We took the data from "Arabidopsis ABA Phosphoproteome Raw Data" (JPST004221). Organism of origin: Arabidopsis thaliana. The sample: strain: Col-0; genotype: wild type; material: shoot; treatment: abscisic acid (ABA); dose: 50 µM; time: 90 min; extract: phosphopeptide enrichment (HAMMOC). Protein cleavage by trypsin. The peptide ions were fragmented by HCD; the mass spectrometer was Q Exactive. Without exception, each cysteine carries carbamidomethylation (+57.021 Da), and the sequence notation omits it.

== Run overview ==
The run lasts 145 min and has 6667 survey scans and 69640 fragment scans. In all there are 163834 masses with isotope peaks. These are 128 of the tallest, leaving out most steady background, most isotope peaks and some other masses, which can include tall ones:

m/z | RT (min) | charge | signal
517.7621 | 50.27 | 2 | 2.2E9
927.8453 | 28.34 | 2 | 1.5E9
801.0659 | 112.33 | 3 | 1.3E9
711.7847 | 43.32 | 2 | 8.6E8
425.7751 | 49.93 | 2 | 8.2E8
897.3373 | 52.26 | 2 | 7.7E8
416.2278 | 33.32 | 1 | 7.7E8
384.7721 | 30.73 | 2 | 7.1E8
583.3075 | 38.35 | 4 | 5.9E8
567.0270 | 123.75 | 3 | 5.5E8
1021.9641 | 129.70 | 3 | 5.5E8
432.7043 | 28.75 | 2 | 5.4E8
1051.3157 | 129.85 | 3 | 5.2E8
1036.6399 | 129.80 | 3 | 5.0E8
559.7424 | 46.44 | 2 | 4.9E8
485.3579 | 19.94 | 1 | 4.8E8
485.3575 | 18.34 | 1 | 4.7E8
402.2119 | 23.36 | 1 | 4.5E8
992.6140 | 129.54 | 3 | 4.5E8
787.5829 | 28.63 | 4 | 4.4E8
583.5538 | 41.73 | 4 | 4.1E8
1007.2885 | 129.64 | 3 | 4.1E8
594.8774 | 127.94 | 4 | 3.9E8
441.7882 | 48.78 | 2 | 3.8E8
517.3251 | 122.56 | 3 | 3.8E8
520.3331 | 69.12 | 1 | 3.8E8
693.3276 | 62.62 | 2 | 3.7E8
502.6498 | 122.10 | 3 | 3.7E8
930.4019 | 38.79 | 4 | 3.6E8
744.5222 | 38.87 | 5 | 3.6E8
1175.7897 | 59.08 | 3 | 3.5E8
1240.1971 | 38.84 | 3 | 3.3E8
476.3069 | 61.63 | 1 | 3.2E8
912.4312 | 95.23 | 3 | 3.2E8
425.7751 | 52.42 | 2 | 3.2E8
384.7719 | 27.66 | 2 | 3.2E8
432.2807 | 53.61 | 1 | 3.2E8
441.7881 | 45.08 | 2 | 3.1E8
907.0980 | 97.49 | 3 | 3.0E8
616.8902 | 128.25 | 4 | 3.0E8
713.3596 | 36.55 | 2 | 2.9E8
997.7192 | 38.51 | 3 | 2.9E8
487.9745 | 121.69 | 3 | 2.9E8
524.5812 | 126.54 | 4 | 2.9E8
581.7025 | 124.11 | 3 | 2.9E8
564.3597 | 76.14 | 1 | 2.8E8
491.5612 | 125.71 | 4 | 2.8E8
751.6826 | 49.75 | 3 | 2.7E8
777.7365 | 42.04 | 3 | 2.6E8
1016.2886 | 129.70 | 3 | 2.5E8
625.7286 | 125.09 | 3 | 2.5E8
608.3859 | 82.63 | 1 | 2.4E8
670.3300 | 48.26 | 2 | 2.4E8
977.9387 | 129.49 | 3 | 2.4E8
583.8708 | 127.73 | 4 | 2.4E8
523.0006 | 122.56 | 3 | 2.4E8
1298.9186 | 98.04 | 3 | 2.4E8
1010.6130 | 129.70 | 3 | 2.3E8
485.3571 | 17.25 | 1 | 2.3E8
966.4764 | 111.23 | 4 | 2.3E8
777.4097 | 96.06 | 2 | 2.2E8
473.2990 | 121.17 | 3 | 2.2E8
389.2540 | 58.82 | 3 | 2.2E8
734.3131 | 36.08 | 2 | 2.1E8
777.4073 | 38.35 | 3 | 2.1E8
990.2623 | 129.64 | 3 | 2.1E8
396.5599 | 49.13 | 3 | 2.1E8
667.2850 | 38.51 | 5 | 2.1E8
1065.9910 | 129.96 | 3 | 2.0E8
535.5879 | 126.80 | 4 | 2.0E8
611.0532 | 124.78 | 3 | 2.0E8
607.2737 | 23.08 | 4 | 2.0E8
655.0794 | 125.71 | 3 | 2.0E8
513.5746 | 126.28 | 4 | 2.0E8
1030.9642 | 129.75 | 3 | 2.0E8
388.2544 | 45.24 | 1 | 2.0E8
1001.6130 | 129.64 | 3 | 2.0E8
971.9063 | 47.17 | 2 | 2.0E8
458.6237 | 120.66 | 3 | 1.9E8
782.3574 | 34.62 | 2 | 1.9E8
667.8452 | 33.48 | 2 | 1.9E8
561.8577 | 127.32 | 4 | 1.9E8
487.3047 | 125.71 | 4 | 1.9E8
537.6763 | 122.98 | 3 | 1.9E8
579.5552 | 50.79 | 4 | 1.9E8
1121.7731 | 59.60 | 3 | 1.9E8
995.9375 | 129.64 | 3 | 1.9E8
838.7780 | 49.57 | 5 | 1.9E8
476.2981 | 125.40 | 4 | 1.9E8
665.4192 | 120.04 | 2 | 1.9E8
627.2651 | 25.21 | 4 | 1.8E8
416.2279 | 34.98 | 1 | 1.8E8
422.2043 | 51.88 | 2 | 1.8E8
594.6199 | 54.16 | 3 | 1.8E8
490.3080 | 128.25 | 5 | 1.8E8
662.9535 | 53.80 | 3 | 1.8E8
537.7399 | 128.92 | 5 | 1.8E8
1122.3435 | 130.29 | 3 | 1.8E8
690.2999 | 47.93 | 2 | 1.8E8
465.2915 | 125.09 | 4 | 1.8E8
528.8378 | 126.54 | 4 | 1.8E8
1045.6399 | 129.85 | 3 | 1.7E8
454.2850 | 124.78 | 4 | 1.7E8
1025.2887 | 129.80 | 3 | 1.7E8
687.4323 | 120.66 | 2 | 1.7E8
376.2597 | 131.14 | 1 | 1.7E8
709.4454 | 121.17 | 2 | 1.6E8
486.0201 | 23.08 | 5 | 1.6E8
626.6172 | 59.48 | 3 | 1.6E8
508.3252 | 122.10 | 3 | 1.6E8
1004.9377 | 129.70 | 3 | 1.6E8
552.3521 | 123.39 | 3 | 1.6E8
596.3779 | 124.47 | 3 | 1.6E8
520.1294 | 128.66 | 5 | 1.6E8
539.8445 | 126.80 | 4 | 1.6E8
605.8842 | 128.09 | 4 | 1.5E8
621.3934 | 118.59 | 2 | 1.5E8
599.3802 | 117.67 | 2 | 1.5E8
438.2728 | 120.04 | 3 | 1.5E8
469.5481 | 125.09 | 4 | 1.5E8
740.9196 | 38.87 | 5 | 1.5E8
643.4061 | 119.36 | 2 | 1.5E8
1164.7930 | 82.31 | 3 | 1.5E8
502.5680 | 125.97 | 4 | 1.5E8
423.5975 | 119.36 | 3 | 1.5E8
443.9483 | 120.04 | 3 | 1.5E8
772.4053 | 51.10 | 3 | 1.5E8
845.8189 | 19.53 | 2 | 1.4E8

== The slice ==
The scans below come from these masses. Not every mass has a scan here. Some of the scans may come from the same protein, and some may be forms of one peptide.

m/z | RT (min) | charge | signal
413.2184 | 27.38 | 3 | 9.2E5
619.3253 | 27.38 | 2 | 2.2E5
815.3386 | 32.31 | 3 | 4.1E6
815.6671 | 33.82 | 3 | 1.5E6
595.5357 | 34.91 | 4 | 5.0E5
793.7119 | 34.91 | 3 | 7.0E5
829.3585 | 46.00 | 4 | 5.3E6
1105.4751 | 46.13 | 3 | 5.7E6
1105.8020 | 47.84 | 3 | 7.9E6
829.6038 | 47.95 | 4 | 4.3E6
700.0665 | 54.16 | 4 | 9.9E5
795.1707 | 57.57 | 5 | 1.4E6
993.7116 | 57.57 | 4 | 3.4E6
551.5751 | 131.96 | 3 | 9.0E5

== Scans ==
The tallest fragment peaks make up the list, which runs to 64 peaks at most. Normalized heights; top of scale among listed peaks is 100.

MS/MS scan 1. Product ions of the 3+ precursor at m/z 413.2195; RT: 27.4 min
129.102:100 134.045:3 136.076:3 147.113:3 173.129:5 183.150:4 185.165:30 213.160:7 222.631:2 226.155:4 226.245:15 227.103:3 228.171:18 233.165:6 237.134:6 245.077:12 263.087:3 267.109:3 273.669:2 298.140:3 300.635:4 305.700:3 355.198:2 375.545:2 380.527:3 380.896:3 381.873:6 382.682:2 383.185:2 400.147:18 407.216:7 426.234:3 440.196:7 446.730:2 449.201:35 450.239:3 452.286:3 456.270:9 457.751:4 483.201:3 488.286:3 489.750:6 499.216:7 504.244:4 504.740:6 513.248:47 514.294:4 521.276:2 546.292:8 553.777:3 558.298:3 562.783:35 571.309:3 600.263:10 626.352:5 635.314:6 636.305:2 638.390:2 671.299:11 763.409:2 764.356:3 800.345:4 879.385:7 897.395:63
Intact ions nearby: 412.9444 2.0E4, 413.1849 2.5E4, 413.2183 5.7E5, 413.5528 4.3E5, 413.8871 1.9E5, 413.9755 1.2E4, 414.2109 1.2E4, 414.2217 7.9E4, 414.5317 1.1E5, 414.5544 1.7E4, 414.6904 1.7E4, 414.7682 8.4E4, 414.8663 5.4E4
Annotated peaks:
m/z 134.045: y1 +D
m/z 263.087: y2 +E
m/z 400.147: y3 +H
m/z 499.216: y4 +V
m/z 600.263: y5 +T
m/z 300.635: y5^2
m/z 671.299: y6 +A
m/z 800.345: y7 +E
m/z 897.395: y8 +P
m/z 449.201: y8^2
m/z 513.248: y9^2 +K
m/z 562.783: y10^2 +V
m/z 213.160: b2 +LV
m/z 638.390: b6
m/z 488.286: b9^2 +TVH
m/z 245.077: y2-18
m/z 879.385: y8-18
m/z 440.196: y8-18^2
m/z 504.244: y9-18^2
m/z 504.740: y9-17^2
m/z 553.777: y10-18^2
m/z 185.165: a2
m/z 407.216: p-18^3
m/z 226.155: internal-KP
m/z 227.103: internal-PE
m/z 228.171: internal-VK
m/z 237.134: internal-VH
m/z 267.109: internal-HE
m/z 298.140: internal-PEA
m/z 355.198: internal-KPE
m/z 426.234: internal-KPEA
m/z 635.314: internal-PEATVH
Rank 1: LVKPEATVHED
ID confidence: very strong
Protein: Protein REDUCED CHLOROPLAST COVERAGE 2 (REC2, F4JKH6)

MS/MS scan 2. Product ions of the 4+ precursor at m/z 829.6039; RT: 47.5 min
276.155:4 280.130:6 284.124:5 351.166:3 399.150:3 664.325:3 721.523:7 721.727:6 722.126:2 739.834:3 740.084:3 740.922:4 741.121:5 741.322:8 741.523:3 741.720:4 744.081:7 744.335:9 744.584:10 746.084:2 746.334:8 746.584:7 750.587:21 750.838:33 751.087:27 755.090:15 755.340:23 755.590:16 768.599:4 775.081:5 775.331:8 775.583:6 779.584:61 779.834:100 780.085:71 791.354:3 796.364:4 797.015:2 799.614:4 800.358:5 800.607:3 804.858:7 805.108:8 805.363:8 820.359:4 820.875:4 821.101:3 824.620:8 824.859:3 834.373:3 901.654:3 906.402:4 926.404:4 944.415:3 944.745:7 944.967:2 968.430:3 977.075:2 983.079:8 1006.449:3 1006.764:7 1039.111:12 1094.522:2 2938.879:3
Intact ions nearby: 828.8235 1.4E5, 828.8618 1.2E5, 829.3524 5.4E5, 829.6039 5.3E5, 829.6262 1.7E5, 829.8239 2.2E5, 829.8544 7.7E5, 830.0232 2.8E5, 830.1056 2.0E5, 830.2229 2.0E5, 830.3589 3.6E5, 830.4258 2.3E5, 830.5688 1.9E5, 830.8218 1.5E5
Annotated peaks:
m/z 276.155: y2 +EK
m/z 944.967: y15^2
m/z 796.364: y19^3
m/z 834.373: y20^3 +N
m/z 906.402: y22^3 +TD
m/z 944.745: y23^3 +D
m/z 1006.449: y25^3 +AN
m/z 744.335: y6-17
m/z 1094.522: y18-98^2
m/z 280.130: b3-18
m/z 351.166: b4-18
m/z 804.858: p-98^4
m/z 824.859: p-18^4
m/z 805.108: p-98^4 isotope
m/z 805.363: p-98^4 2nd isotope
Rank 1: EAPANDTDNTS(ph)ETEDQKELEKQNEEIEK selected as M+1
ID confidence: very weak
Runners-up: EAPANDTDNTSET(ph)EDQKELEKQNEEIEK selected as M+1 (very weak); EAPAN(deam)DT(ph)DNTSETEDQKELEKQNEEIEK (very weak)
Protein: Protein REDUCED CHLOROPLAST COVERAGE 2 (REC2, F4JKH6), if the peptide is right

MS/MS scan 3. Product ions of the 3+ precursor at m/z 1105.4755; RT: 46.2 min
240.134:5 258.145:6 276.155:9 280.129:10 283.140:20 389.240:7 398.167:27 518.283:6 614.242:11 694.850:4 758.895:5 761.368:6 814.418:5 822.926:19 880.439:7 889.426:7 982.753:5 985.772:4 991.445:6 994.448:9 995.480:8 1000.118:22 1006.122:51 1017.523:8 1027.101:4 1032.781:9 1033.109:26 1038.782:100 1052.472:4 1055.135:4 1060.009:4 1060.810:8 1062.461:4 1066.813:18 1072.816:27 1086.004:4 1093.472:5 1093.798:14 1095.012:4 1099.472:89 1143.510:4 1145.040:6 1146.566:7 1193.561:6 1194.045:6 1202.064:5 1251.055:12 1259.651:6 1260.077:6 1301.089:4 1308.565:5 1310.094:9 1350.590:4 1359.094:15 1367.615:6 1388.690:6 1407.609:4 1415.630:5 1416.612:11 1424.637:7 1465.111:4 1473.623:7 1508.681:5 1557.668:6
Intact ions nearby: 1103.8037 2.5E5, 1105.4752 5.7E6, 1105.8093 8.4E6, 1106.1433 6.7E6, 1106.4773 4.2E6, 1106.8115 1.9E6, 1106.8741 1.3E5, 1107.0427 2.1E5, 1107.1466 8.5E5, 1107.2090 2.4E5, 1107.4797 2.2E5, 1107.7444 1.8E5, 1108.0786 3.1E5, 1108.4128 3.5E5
Annotated peaks:
m/z 276.155: y2 +EK
m/z 389.240: y3 +I
m/z 518.283: y4 +E
m/z 761.368: y6 +NE
m/z 889.426: y7 +Q
m/z 1017.523: y8 +K
m/z 1146.566: y9 +E
m/z 1259.651: y10 +L
m/z 1388.690: y11 +E
m/z 694.850: y11^2
m/z 758.895: y12^2 +K
m/z 822.926: y13^2 +Q
m/z 880.439: y14^2 +D
m/z 995.480: y16^2 +TE
m/z 1060.009: y17^2 +E
m/z 1143.510: y18^2 +S(ph)
m/z 1251.055: y20^2 +NT
m/z 1308.565: y21^2 +D
m/z 1359.094: y22^2 +T
m/z 1416.612: y23^2 +D
m/z 1473.623: y24^2 +N
m/z 1557.668: y26^2 +PA
m/z 1038.782: y26^3
m/z 1062.461: y27^3 +A
m/z 258.145: y2-18
m/z 814.418: y13-17^2
m/z 1145.040: y19-98^2
m/z 1202.064: y20-98^2
m/z 1310.094: y22-98^2
m/z 1367.615: y23-98^2
m/z 1407.609: y23-18^2
m/z 1424.637: y24-98^2
m/z 1465.111: y24-17^2
m/z 1508.681: y26-98^2
m/z 280.129: b3-18
m/z 1072.816: p-98^3
m/z 1099.472: p-18^3
m/z 240.134: internal-APA
m/z 283.140: internal-PAN
m/z 398.167: internal-PAND
m/z 614.242: internal-PANDTD
Rank 1: EAPANDTDNTS(ph)ETEDQKELEKQNEEIEK
ID confidence: strong
Runners-up: EAPANDTDNT(ph)SETEDQKELEKQNEEIEK (very weak)
The peaks do not settle the modification site.
Protein: Protein REDUCED CHLOROPLAST COVERAGE 2 (REC2, F4JKH6)

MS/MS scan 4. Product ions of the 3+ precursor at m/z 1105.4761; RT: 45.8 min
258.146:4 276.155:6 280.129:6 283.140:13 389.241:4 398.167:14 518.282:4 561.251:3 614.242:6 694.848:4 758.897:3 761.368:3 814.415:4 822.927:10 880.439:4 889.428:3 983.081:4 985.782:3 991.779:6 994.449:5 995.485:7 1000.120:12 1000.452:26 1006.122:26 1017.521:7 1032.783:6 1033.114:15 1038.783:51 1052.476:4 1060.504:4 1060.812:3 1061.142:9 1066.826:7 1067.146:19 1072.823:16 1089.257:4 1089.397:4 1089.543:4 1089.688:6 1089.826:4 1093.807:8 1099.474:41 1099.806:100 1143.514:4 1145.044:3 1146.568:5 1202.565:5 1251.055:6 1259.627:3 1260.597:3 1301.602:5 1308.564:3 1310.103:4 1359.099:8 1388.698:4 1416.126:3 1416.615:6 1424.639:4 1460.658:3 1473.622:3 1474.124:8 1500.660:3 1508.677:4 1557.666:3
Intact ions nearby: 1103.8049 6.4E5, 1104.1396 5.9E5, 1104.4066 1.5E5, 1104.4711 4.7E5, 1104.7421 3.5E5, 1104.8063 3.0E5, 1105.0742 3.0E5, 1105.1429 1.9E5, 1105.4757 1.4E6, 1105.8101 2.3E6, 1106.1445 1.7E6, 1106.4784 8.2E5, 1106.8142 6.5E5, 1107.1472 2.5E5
Same precursor as scan 3 and at about the same time. The peaks in common include that scan's y18^2, y20^2, y21^2, y22^2, y23^2, y24^2, y26^2 and y26^3.
Annotated peaks:
m/z 276.155: y2 +EK
m/z 389.241: y3 +I
m/z 518.282: y4 +E
m/z 761.368: y6 +NE
m/z 889.428: y7 +Q
m/z 1017.521: y8 +K
m/z 1146.568: y9 +E
m/z 1388.698: y11 +EL
m/z 694.848: y11^2
m/z 758.897: y12^2 +K
m/z 822.927: y13^2 +Q
m/z 880.439: y14^2 +D
m/z 995.485: y16^2 +TE
m/z 1143.514: y18^2 +S(ph)E
m/z 1251.055: y20^2 +NT
m/z 1308.564: y21^2 +D
m/z 1359.099: y22^2 +T
m/z 1416.615: y23^2 +D
m/z 1473.622: y24^2 +N
m/z 1557.666: y26^2 +PA
m/z 1038.783: y26^3
m/z 258.146: y2-18
m/z 814.415: y13-17^2
m/z 1145.044: y19-98^2
m/z 1310.103: y22-98^2
m/z 1424.639: y24-98^2
m/z 1508.677: y26-98^2
m/z 280.129: b3-18
m/z 1072.823: p-98^3
m/z 1099.474: p-18^3
m/z 1099.806: p-17^3
m/z 283.140: internal-PAN
m/z 398.167: internal-PAND
m/z 614.242: internal-PANDTD
m/z 1474.124: y24^2 isotope
Rank 1: EAPANDTDNTS(ph)ETEDQKELEKQNEEIEK
ID confidence: strong
Runners-up: EAPANDTDNT(ph)SETEDQKELEKQNEEIEK (very weak)
The peaks do not settle the modification site.
Protein: Protein REDUCED CHLOROPLAST COVERAGE 2 (REC2, F4JKH6)

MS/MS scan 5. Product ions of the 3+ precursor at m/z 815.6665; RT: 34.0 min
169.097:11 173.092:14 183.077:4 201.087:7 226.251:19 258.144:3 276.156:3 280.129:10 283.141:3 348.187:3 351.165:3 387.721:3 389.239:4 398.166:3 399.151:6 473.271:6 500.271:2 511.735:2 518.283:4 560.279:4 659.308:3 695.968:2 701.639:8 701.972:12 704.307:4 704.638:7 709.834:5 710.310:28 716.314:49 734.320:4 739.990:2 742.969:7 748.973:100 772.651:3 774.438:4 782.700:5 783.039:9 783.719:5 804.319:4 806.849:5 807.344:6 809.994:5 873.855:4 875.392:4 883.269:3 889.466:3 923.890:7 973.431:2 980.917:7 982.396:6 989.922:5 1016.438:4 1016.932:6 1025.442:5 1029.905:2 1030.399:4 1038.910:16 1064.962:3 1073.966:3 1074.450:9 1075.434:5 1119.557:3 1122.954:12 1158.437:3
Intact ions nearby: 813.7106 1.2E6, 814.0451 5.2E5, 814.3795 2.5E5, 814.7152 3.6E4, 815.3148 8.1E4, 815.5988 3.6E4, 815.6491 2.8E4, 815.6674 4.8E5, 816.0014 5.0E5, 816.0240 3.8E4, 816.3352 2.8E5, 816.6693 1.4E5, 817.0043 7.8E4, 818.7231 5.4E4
Annotated peaks:
m/z 276.156: y2 +EK
m/z 389.239: y3 +L
m/z 518.283: y4 +E
m/z 774.438: y6 +QK
m/z 387.721: y6^2
m/z 889.466: y7 +D
m/z 1119.557: y9 +TE
m/z 560.279: y9^2
m/z 1038.910: y17^2
m/z 1122.954: y19^2 +PA
m/z 748.973: y19^3
m/z 772.651: y20^3 +A
m/z 201.087: b2 +EA
m/z 258.144: y2-18
m/z 500.271: y4-18
m/z 659.308: y11-18^2
m/z 709.834: y12-18^2
m/z 875.392: y15-98^2
m/z 989.922: y17-98^2
m/z 1029.905: y17-18^2
m/z 1030.399: y17-17^2
m/z 1025.442: y18-98^2
m/z 1073.966: y19-98^2
m/z 183.077: b2-18
m/z 280.129: b3-18
m/z 351.165: b4-18
m/z 173.092: a2
m/z 809.994: p-17^3
m/z 283.141: internal-PAN
m/z 398.166: internal-PAND
Rank 1: EAPANDT(ph)DN(deam)TSETEDQKELEK
ID confidence: weak
Runners-up: EAPAN(deam)DT(ph)DNTSETEDQKELEK (weak)
Protein: Protein REDUCED CHLOROPLAST COVERAGE 2 (REC2, F4JKH6)

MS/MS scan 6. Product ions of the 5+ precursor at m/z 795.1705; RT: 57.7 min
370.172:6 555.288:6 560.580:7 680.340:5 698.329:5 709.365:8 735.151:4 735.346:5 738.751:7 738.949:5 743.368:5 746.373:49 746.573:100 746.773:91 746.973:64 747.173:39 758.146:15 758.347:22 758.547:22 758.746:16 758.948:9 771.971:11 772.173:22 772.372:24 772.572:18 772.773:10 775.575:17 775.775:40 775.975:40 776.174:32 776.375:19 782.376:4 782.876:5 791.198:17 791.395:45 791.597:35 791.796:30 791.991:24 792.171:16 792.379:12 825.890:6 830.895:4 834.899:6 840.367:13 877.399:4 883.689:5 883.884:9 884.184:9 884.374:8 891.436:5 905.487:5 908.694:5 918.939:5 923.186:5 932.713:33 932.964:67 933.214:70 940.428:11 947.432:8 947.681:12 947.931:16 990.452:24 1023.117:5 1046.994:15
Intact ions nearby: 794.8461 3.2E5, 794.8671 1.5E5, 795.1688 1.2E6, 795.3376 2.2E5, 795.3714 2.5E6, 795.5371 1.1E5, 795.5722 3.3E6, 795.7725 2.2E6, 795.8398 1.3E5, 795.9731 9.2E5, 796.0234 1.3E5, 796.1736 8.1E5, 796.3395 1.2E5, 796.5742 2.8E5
Annotated peaks:
m/z 840.367: y15^2
m/z 560.580: y15^3
m/z 883.884: y16^2 +S
m/z 940.428: y17^2 +L
m/z 1023.117: y27^3
m/z 758.146: y35^5
m/z 555.288: b6
m/z 709.365: b8 +PG
m/z 905.487: b10 +PV
m/z 990.452: b19^2
m/z 1046.994: b20^2 +I
m/z 698.329: b20^3
m/z 834.899: y16-98^2
m/z 891.436: y17-98^2
m/z 775.575: p-98^5
m/z 758.347: y35^5 isotope
m/z 758.547: y35^5 2nd isotope
m/z 758.746: y35^5 3rd isotope
m/z 775.775: p-98^5 isotope
m/z 775.975: p-98^5 2nd isotope
m/z 776.174: p-98^5 3rd isotope
Rank 1: GKPGQSPGPVSEENQKDDEILSPAHLTGESSS(ph)DKENK
ID confidence: very weak
Runners-up: GKPGQSPGPVSEENQKDDEILSPAHLTGESS(ph)SDKENK (very weak); GKPGQSPGPVSEENQKDDEILSPAHLTGES(ph)SSDKENK (very weak)
The peaks do not settle the modification site.
Protein: Protein REDUCED CHLOROPLAST COVERAGE 2 (REC2, F4JKH6), if the peptide is right

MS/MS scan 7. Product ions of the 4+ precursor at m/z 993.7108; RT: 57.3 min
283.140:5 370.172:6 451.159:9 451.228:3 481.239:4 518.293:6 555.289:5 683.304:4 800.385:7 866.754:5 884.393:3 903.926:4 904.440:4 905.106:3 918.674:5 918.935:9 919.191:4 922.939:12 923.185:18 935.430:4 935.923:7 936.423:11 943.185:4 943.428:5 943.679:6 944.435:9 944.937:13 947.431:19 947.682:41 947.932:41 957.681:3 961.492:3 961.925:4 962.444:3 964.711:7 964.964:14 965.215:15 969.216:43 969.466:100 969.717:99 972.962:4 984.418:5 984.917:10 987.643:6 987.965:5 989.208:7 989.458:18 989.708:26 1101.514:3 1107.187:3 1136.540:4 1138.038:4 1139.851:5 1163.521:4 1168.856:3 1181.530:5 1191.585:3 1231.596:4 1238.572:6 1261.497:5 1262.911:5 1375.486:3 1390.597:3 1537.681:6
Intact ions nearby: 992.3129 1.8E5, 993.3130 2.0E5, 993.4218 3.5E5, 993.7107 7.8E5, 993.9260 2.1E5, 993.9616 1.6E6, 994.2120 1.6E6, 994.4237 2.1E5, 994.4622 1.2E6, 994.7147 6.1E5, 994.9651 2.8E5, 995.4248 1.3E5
Annotated peaks:
m/z 518.293: y4
m/z 1181.530: y11
m/z 800.385: y15^2
m/z 1139.851: y31^3
m/z 1168.856: y32^3 +S
m/z 1262.911: y35^3 +PGQ
m/z 947.431: y35^4
m/z 555.289: b6
m/z 1163.521: y11-18
m/z 987.965: y18-18^2
m/z 1191.585: y22-98^2
m/z 451.228: b5-17
m/z 1138.038: b22-98^2
m/z 969.216: p-98^4
m/z 989.208: p-18^4
m/z 989.458: p-17^4
m/z 947.682: y35^4 isotope
m/z 947.932: y35^4 2nd isotope
m/z 969.466: p-98^4 isotope
m/z 969.717: p-98^4 2nd isotope
m/z 989.708: p-17^4 isotope
Rank 1: GKPGQSPGPVSEENQKDDEILS(ph)PAHLTGESSSDKENK
ID confidence: weak
Runners-up: GKPGQSPGPVS(ph)EENQKDDEILSPAHLTGESSSDKENK (very weak)
The peaks do not settle the modification site.
Protein: Protein REDUCED CHLOROPLAST COVERAGE 2 (REC2, F4JKH6), if the peptide is right

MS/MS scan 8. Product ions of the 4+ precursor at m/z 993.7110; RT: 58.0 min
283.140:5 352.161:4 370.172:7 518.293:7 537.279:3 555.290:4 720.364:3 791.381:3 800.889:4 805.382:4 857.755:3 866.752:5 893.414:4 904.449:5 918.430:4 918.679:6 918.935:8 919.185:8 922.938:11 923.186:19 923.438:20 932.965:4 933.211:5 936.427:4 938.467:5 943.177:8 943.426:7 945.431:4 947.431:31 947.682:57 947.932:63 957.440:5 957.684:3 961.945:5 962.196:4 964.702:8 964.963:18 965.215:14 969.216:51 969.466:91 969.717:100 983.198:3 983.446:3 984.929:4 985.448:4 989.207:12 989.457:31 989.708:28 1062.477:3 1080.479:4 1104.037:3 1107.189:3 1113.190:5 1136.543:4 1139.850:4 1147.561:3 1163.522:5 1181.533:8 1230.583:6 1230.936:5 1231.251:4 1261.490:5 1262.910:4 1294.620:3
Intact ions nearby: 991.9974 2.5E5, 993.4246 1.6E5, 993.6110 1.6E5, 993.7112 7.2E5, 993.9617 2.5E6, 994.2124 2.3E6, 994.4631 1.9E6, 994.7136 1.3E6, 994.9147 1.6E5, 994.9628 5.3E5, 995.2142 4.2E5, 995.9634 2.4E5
Annotated peaks:
m/z 518.293: y4
m/z 720.364: y6 +SD
m/z 1080.479: y10
m/z 1181.533: y11 +T
m/z 1294.620: y12 +L
m/z 1139.850: y31^3
m/z 1262.910: y35^3
m/z 947.431: y35^4
m/z 555.290: b6
m/z 893.414: b25^3
m/z 352.161: y6-17^2
m/z 1062.477: y10-18
m/z 1163.522: y11-18
m/z 791.381: y15-18^2
m/z 537.279: b6-18
m/z 969.216: p-98^4
m/z 989.207: p-18^4
m/z 989.457: p-17^4
m/z 947.682: y35^4 isotope
m/z 947.932: y35^4 2nd isotope
m/z 969.466: p-98^4 isotope
m/z 969.717: p-98^4 2nd isotope
m/z 989.708: p-17^4 isotope
Rank 1: GKPGQSPGPVSEENQKDDEILS(ph)PAHLTGESSSDKENK
ID confidence: very weak
Runners-up: GKPGQS(ph)PGPVSEENQKDDEILSPAHLTGESSSDKENK (very weak); GKPGQSPGPVS(ph)EENQKDDEILSPAHLTGESSSDKENK (very weak)
The peaks do not settle the modification site.
Protein: Protein REDUCED CHLOROPLAST COVERAGE 2 (REC2, F4JKH6), if the peptide is right

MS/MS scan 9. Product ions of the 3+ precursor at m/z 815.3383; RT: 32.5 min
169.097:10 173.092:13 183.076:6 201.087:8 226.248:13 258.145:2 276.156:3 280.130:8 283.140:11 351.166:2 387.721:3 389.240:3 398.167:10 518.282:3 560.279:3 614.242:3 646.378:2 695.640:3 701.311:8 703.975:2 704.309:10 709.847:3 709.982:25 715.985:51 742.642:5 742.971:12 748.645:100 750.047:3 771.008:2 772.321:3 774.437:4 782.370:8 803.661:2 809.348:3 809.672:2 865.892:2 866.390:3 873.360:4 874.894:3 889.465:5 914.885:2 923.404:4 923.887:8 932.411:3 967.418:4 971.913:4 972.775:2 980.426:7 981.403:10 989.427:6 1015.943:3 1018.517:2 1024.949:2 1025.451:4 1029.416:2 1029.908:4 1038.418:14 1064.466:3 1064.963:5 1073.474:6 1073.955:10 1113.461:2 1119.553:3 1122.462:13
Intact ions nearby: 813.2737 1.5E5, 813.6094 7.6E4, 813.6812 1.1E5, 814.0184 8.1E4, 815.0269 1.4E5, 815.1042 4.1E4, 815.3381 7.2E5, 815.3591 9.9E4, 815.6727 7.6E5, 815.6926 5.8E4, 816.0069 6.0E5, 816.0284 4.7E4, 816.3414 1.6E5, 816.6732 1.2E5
Against scan 3, the neutral mass is about 870.41 Da lighter. The peaks in common include that scan's y2, y3 and y4. Shifted by that mass, divided by the ion's charge: scan 3's y13^2 to 387.721 (y6^2 here), y16^2 to 560.279 (y9^2 here), y21^2 to 873.360 (y14^2 here), y22^2 to 923.887 (y15^2 here), y23^2 to 981.403 (y16^2 here).
Annotated peaks:
m/z 276.156: y2 +EK
m/z 389.240: y3 +L
m/z 518.282: y4 +E
m/z 646.378: y5 +K
m/z 774.437: y6 +Q
m/z 387.721: y6^2
m/z 889.465: y7 +D
m/z 1119.553: y9 +TE
m/z 560.279: y9^2
m/z 873.360: y14^2
m/z 923.887: y15^2 +T
m/z 981.403: y16^2 +D
m/z 1038.418: y17^2 +N
m/z 1122.462: y19^2 +PA
m/z 748.645: y19^3
m/z 772.321: y20^3 +A
m/z 201.087: b2 +EA
m/z 1029.416: b10
m/z 258.145: y2-18
m/z 874.894: y15-98^2
m/z 932.411: y16-98^2
m/z 989.427: y17-98^2
m/z 1029.908: y17-17^2
m/z 1024.949: y18-98^2
m/z 1073.474: y19-98^2
m/z 1113.461: y19-18^2
m/z 183.076: b2-18
m/z 280.130: b3-18
m/z 351.166: b4-18
m/z 914.885: b17-98^2
m/z 173.092: a2
m/z 283.140: internal-PAN
m/z 398.167: internal-PAND
m/z 614.242: internal-PANDTD
m/z 1025.451: y18-98^2 isotope
Rank 1: EAPANDTDNTS(ph)ETEDQKELEK
ID confidence: strong
Runners-up: EAPANDTDNT(ph)SETEDQKELEK (very weak)
The peaks do not settle the modification site.
Protein: Protein REDUCED CHLOROPLAST COVERAGE 2 (REC2, F4JKH6)

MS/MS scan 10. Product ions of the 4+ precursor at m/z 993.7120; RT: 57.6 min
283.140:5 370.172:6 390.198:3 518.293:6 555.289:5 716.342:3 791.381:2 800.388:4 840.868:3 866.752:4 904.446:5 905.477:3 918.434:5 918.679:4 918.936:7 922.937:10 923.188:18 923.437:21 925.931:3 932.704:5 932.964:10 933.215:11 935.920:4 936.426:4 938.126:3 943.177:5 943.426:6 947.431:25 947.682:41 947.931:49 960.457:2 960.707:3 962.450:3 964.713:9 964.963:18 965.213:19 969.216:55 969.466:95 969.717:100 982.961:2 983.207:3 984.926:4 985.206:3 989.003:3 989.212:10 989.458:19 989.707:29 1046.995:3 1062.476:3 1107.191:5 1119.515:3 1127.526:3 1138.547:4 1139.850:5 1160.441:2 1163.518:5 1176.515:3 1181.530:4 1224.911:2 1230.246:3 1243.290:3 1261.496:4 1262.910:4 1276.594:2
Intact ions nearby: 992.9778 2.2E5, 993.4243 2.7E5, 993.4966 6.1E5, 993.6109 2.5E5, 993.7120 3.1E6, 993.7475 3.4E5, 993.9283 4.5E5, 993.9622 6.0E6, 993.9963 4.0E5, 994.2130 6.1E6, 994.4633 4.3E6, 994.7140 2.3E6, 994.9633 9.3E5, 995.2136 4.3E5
Annotated peaks:
m/z 390.198: y3 +ENK
m/z 518.293: y4 +K
m/z 1181.530: y11
m/z 716.342: y13^2 +HL
m/z 800.388: y15^2 +PA
m/z 1176.515: y21^2
m/z 1139.850: y31^3
m/z 1262.910: y35^3
m/z 947.431: y35^4
m/z 555.289: b6
m/z 905.477: b10
m/z 925.931: b18^2
m/z 1046.995: b20^2 +EI
m/z 1062.476: y10-18
m/z 1163.518: y11-18
m/z 1276.594: y12-18
m/z 791.381: y15-18^2
m/z 1127.526: y21-98^2
m/z 969.216: p-98^4
m/z 989.212: p-18^4
m/z 989.458: p-17^4
m/z 283.140: internal-PGQ
m/z 370.172: internal-PGQS
m/z 947.682: y35^4 isotope
m/z 947.931: y35^4 2nd isotope
m/z 969.466: p-98^4 isotope
m/z 969.717: p-98^4 2nd isotope
m/z 989.707: p-17^4 isotope
Rank 1: GKPGQSPGPVSEENQKDDEILS(ph)PAHLTGESSSDKENK
ID confidence: very weak
Runners-up: GKPGQSPGPVSEENQKDDEILSPAHLTGESS(ph)SDKENK (very weak); GKPGQSPGPVSEENQKDDEILSPAHLTGES(ph)SSDKENK (very weak); GKPGQSPGPVSEENQKDDEILSPAHLTGESSS(ph)DKENK (very weak)
The peaks do not settle the modification site.
Protein: Protein REDUCED CHLOROPLAST COVERAGE 2 (REC2, F4JKH6)

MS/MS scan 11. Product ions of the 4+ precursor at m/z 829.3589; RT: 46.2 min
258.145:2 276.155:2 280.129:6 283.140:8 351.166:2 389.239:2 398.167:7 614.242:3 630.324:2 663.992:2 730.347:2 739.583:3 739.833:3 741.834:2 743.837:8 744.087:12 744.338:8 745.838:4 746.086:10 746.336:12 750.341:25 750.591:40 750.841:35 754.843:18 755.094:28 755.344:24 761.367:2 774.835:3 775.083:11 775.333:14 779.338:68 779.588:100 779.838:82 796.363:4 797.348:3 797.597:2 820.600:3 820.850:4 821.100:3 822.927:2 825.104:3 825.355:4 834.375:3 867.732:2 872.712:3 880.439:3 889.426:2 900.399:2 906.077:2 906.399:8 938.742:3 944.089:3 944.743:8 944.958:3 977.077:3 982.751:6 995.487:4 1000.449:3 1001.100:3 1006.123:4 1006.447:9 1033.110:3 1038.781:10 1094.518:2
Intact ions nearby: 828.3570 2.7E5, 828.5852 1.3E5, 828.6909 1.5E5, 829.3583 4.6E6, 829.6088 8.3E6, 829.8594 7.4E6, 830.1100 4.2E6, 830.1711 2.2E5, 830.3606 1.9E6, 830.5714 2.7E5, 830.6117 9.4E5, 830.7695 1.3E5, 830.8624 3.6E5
The same neutral mass as scan 4, in a different charge state and at about the same time. The peaks in common include that scan's y2, y3, y6, y7, y13^2, y14^2, y16^2 and y26^3.
Annotated peaks:
m/z 276.155: y2 +EK
m/z 389.239: y3 +I
m/z 761.367: y6 +NEE
m/z 889.426: y7 +Q
m/z 630.324: y10^2 +LEK
m/z 822.927: y13^2 +QKE
m/z 880.439: y14^2 +D
m/z 944.958: y15^2 +E
m/z 995.487: y16^2 +T
m/z 663.992: y16^3
m/z 796.363: y19^3 +TS(ph)E
m/z 834.375: y20^3 +N
m/z 872.712: y21^3 +D
m/z 906.399: y22^3 +T
m/z 944.743: y23^3 +D
m/z 982.751: y24^3 +N
m/z 1038.781: y26^3 +PA
m/z 779.338: y26^4
m/z 258.145: y2-18
m/z 744.338: y6-17
m/z 1094.518: y18-98^2
m/z 280.129: b3-18
m/z 351.166: b4-18
m/z 825.104: p-17^4
m/z 779.588: y26^4 isotope
m/z 779.838: y26^4 2nd isotope
m/z 825.355: p-17^4 isotope
Rank 1: EAPANDTDNTS(ph)ETEDQKELEKQNEEIEK
ID confidence: moderate
Runners-up: EAPANDT(ph)DNTSETEDQKELEKQNEEIEK (very weak); EAPANDTDNT(ph)SETEDQKELEKQNEEIEK (very weak)
The peaks do not settle the modification site.
Protein: Protein REDUCED CHLOROPLAST COVERAGE 2 (REC2, F4JKH6)

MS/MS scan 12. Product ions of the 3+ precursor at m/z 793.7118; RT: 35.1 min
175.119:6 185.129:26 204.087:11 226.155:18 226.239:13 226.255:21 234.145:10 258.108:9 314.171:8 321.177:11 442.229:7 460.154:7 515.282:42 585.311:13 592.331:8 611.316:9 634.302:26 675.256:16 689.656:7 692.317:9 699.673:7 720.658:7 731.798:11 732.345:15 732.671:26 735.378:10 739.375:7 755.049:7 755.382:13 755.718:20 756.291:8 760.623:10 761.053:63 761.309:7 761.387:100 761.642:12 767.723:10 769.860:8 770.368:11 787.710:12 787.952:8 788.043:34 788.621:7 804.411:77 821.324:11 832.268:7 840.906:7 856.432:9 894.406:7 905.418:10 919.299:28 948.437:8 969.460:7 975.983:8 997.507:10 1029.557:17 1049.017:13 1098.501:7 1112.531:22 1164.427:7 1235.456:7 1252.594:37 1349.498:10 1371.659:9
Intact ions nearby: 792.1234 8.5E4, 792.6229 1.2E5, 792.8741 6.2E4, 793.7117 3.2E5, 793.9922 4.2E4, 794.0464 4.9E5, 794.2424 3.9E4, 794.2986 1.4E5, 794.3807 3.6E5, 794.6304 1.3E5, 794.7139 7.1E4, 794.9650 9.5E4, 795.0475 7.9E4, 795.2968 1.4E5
Annotated peaks:
m/z 234.145: y2 +SK
m/z 321.177: y3 +S
m/z 592.331: y6 +ASI
m/z 804.411: y8 +PD
m/z 1029.557: y10 +PK
m/z 515.282: y10^2
m/z 634.302: y12^2 +GT(ph)
m/z 769.860: y14^2 +RN(deam)
m/z 840.906: y16^2 +AA
m/z 905.418: y17^2 +E
m/z 969.460: y18^2 +Q
m/z 185.129: b2 +AL
m/z 314.171: b3 +E
m/z 442.229: b4 +Q
m/z 770.368: b7 +QEA
m/z 997.507: b9 +AR
m/z 1112.531: b10 +N(deam)
m/z 894.406: b16^2
m/z 585.311: y12-98^2
m/z 856.432: y17-98^2
m/z 1049.017: y20-98^2
m/z 1252.594: b12-98
m/z 739.375: b14-98^2
m/z 761.053: p-98^3
m/z 787.710: p-18^3
m/z 788.043: p-17^3
m/z 226.155: internal-PK
m/z 258.108: internal-EQ
m/z 761.387: p-98^3 isotope
Rank 1: ALEQQEAARN(deam)GT(ph)PKPDASISSK
ID confidence: strong
Protein: Protein REDUCED CHLOROPLAST COVERAGE 2 (REC2, F4JKH6)

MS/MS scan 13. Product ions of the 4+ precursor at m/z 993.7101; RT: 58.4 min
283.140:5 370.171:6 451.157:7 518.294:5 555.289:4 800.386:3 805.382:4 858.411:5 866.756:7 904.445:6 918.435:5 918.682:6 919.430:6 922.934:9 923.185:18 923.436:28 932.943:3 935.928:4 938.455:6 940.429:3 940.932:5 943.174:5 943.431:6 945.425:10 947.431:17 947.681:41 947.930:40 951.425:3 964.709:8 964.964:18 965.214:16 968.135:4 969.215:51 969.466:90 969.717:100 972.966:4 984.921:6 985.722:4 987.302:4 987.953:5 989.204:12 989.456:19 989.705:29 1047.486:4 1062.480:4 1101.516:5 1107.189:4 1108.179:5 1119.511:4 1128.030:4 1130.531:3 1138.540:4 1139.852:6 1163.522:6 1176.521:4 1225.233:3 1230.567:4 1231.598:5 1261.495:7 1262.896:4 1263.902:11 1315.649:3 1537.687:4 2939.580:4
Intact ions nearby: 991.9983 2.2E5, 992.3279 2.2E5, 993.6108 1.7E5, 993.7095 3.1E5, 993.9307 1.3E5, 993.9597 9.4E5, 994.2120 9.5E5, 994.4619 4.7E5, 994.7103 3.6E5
Annotated peaks:
m/z 518.294: y4
m/z 1261.495: y11
m/z 940.429: y17^2
m/z 1176.521: y21^2
m/z 1139.852: y31^3
m/z 1230.567: y34^3 +GQS
m/z 1262.896: y35^3 +P
m/z 947.431: y35^4
m/z 555.289: b6
m/z 866.756: b25^3
m/z 904.445: b26^3 +L
m/z 1062.480: y10-98
m/z 1163.522: y11-98
m/z 987.953: y18-18^2
m/z 1138.540: b22-17^2
m/z 969.215: p-98^4
m/z 989.204: p-18^4
m/z 989.456: p-17^4
m/z 283.140: internal-PGQ
m/z 370.171: internal-PGQS
m/z 940.932: y17^2 isotope
m/z 947.681: y35^4 isotope
m/z 947.930: y35^4 2nd isotope
m/z 969.466: p-98^4 isotope
m/z 969.717: p-98^4 2nd isotope
m/z 989.705: p-17^4 isotope
Rank 1: GKPGQSPGPVSEENQKDDEILSPAHLTGESS(ph)SDKENK
ID confidence: very weak
Runners-up: GKPGQSPGPVSEENQKDDEILSPAHLTGES(ph)SSDKENK (very weak); GKPGQSPGPVSEENQKDDEILSPAHLTGESSS(ph)DKENK (very weak); GKPGQSPGPVSEENQKDDEILS(ph)PAHLTGESSSDKENK (very weak)
The peaks do not settle the modification site.
Protein: Protein REDUCED CHLOROPLAST COVERAGE 2 (REC2, F4JKH6)

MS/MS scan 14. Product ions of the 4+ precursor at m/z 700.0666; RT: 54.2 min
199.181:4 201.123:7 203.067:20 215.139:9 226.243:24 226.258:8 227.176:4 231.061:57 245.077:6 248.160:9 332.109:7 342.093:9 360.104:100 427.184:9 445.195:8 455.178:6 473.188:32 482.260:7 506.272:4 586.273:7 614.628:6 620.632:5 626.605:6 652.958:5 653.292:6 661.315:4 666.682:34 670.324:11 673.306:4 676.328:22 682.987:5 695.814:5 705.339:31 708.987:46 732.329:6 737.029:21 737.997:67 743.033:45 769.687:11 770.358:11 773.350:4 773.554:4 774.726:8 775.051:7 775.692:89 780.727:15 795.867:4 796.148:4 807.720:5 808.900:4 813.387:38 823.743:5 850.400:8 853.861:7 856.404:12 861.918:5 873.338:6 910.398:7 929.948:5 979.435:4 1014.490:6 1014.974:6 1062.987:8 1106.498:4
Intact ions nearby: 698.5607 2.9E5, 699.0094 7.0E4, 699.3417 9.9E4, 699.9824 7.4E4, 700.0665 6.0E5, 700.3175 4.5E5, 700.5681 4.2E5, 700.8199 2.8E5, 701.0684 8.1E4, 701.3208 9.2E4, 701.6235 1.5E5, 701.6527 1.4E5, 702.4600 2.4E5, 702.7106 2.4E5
Annotated peaks:
m/z 248.160: y2 +TK
m/z 482.260: y8^2
m/z 853.861: y15^2
m/z 910.398: y16^2 +L
m/z 652.958: y17^3 +H
m/z 1062.987: y19^2 +PA
m/z 708.987: y19^3
m/z 1106.498: y20^2 +S
m/z 737.997: y20^3
m/z 775.692: y21^3 +L
m/z 813.387: y22^3 +I
m/z 856.404: y23^3 +E
m/z 231.061: b2 +DD
m/z 360.104: b3 +E
m/z 473.188: b4 +I
m/z 586.273: b5 +L
m/z 673.306: b6 +S
m/z 770.358: b7 +P
m/z 661.315: y12-98^2
m/z 929.948: y17-98^2
m/z 342.093: b3-18
m/z 455.178: b4-18
m/z 203.067: a2
m/z 332.109: a3
m/z 445.195: a4
m/z 695.814: p-17^4
m/z 199.181: internal-IL-28
m/z 201.123: internal-LS
m/z 215.139: internal-LT
m/z 227.176: internal-IL
m/z 245.077: internal-DE
m/z 653.292: y17^3 isotope
Rank 1: DDEILSPAHLTGES(ph)SSDKENKSETK
ID confidence: very weak
Runners-up: DDEILSPAHLTGESS(ph)SDKENKSETK (very weak); DDEILSPAHLTGESSS(ph)DKENKSETK (very weak); DDEILSPAHLT(ph)GESSSDKENKSETK (very weak)
The peaks do not settle the modification site.
Protein: Protein REDUCED CHLOROPLAST COVERAGE 2 (REC2, F4JKH6)

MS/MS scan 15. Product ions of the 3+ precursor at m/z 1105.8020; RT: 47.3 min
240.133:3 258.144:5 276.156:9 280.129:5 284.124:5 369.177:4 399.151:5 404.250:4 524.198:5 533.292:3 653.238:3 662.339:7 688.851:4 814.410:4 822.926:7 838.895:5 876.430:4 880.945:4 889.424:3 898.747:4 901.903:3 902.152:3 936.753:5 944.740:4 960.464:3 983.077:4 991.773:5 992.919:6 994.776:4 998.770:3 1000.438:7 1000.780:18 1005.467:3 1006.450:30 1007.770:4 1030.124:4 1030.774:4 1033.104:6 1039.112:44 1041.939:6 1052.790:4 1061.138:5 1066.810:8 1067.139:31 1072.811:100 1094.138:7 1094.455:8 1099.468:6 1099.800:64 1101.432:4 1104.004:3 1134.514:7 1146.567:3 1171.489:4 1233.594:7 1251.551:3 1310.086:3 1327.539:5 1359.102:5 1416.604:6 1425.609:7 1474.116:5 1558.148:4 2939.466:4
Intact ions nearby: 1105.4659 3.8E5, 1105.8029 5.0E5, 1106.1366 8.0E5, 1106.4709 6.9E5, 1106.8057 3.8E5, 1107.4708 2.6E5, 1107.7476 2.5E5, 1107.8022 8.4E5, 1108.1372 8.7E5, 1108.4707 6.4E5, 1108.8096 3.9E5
Compared with scan 4, the neutral mass is about 0.98 Da heavier. Recurring here: that scan's y2, y7, y9, y13^2 and y23^2. Shifted by that mass, divided by the ion's charge: scan 4's y24^2 to 1474.116, y26^2 to 1558.148, y26^3 to 1039.112.
Annotated peaks:
m/z 276.156: y2 +EK
m/z 889.424: y7
m/z 1146.567: y9 +EK
m/z 822.926: y13^2
m/z 1416.604: y23^2
m/z 1474.116: y24^2 +N(deam)
m/z 1558.148: y26^2 +PA
m/z 1039.112: y26^3
m/z 369.177: b4
m/z 258.144: y2-18
m/z 814.410: y13-17^2
m/z 280.129: b3-18
m/z 1099.800: p-18^3
m/z 240.133: internal-APA
m/z 284.124: internal-PAN(deam)
m/z 399.151: internal-PAN(deam)D
Rank 1: EAPAN(deam)DTDNT(ph)SETEDQKELEKQNEEIEK
ID confidence: moderate
Protein: Protein REDUCED CHLOROPLAST COVERAGE 2 (REC2, F4JKH6), if the peptide is right

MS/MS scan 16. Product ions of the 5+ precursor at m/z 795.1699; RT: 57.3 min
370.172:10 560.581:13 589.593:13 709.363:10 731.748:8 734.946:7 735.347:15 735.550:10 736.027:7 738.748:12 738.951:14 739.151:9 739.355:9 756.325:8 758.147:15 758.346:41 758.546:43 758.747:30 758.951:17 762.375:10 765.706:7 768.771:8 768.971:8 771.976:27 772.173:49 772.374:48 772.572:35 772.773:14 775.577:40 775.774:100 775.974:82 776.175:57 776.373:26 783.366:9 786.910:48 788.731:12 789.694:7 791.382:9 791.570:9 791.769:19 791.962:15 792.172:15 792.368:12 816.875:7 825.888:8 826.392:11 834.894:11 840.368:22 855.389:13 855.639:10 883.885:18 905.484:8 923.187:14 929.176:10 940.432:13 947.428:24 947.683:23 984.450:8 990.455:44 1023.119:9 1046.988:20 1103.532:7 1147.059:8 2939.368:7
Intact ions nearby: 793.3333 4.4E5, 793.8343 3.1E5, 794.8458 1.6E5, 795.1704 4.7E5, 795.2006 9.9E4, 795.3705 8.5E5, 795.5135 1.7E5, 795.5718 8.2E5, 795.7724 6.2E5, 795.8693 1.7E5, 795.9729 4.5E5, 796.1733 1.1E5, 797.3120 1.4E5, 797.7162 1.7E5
Annotated peaks:
m/z 756.325: y13^2
m/z 840.368: y15^2 +PA
m/z 560.581: y15^3
m/z 883.885: y16^2 +S
m/z 589.593: y16^3
m/z 940.432: y17^2 +L
m/z 1023.119: y27^3
m/z 758.147: y35^5
m/z 709.363: b8
m/z 905.484: b10 +PV
m/z 990.455: b19^2
m/z 1046.988: b20^2 +I
m/z 1103.532: b21^2 +L
m/z 736.027: b21^3
m/z 1147.059: b22^2 +S
m/z 791.382: y15-98^2
m/z 834.894: y16-98^2
m/z 775.577: p-98^5
m/z 791.570: p-18^5
m/z 791.769: p-17^5
m/z 370.172: internal-PGQS
m/z 758.346: y35^5 isotope
m/z 758.546: y35^5 2nd isotope
m/z 758.747: y35^5 3rd isotope
m/z 775.774: p-98^5 isotope
m/z 775.974: p-98^5 2nd isotope
m/z 776.175: p-98^5 3rd isotope
Rank 1: GKPGQSPGPVSEENQKDDEILSPAHLTGESSS(ph)DKENK
ID confidence: very weak
Runners-up: GKPGQSPGPVSEENQKDDEILSPAHLTGESS(ph)SDKENK (very weak); GKPGQSPGPVSEENQKDDEILSPAHLTGES(ph)SSDKENK (very weak)
The peaks do not settle the modification site.
Protein: Protein REDUCED CHLOROPLAST COVERAGE 2 (REC2, F4JKH6), if the peptide is right

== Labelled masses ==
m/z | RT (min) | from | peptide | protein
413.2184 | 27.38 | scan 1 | LVKPEATVHED | REC2
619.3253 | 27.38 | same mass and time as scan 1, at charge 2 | LVKPEATVHED | REC2
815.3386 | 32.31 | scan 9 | EAPANDTDNTS(ph)ETEDQKELEK (site uncertain) | REC2
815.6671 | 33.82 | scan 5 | EAPANDT(ph)DN(deam)TSETEDQKELEK (uncertain) | REC2
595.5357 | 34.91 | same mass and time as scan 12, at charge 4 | ALEQQEAARN(deam)GT(ph)PKPDASISSK | REC2
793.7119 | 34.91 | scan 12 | ALEQQEAARN(deam)GT(ph)PKPDASISSK | REC2
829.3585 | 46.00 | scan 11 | EAPANDTDNTS(ph)ETEDQKELEKQNEEIEK (site uncertain) | REC2
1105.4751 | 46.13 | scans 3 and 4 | EAPANDTDNTS(ph)ETEDQKELEKQNEEIEK (site uncertain) | REC2
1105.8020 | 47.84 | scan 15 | EAPAN(deam)DTDNT(ph)SETEDQKELEKQNEEIEK (uncertain) | REC2, if the peptide is right
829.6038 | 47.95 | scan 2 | EAPANDTDNTS(ph)ETEDQKELEKQNEEIEK selected as M+1 (only a guess) | REC2, if the peptide is right
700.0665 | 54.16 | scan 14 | DDEILSPAHLTGES(ph)SSDKENKSETK (site uncertain) | REC2
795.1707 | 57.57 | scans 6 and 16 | GKPGQSPGPVSEENQKDDEILSPAHLTGESSS(ph)DKENK (only a guess) | REC2, if the peptide is right
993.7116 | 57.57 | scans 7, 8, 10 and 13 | GKPGQSPGPVSEENQKDDEILS(ph)PAHLTGESSSDKENK (only a guess) | REC2, if the peptide is right
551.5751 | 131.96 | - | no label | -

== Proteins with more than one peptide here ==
- Scans 1, 3, 4, 5, 9, 10, 11, 12, 13 and 14: 6 peptides of Protein REDUCED CHLOROPLAST COVERAGE 2 (REC2, F4JKH6). These scans cover residues 643-670, 1115-1136, 1169-1209 and 1231-1241 of its 1819 residues. Scans 2, 6, 7, 8, 15 and 16 may belong here too.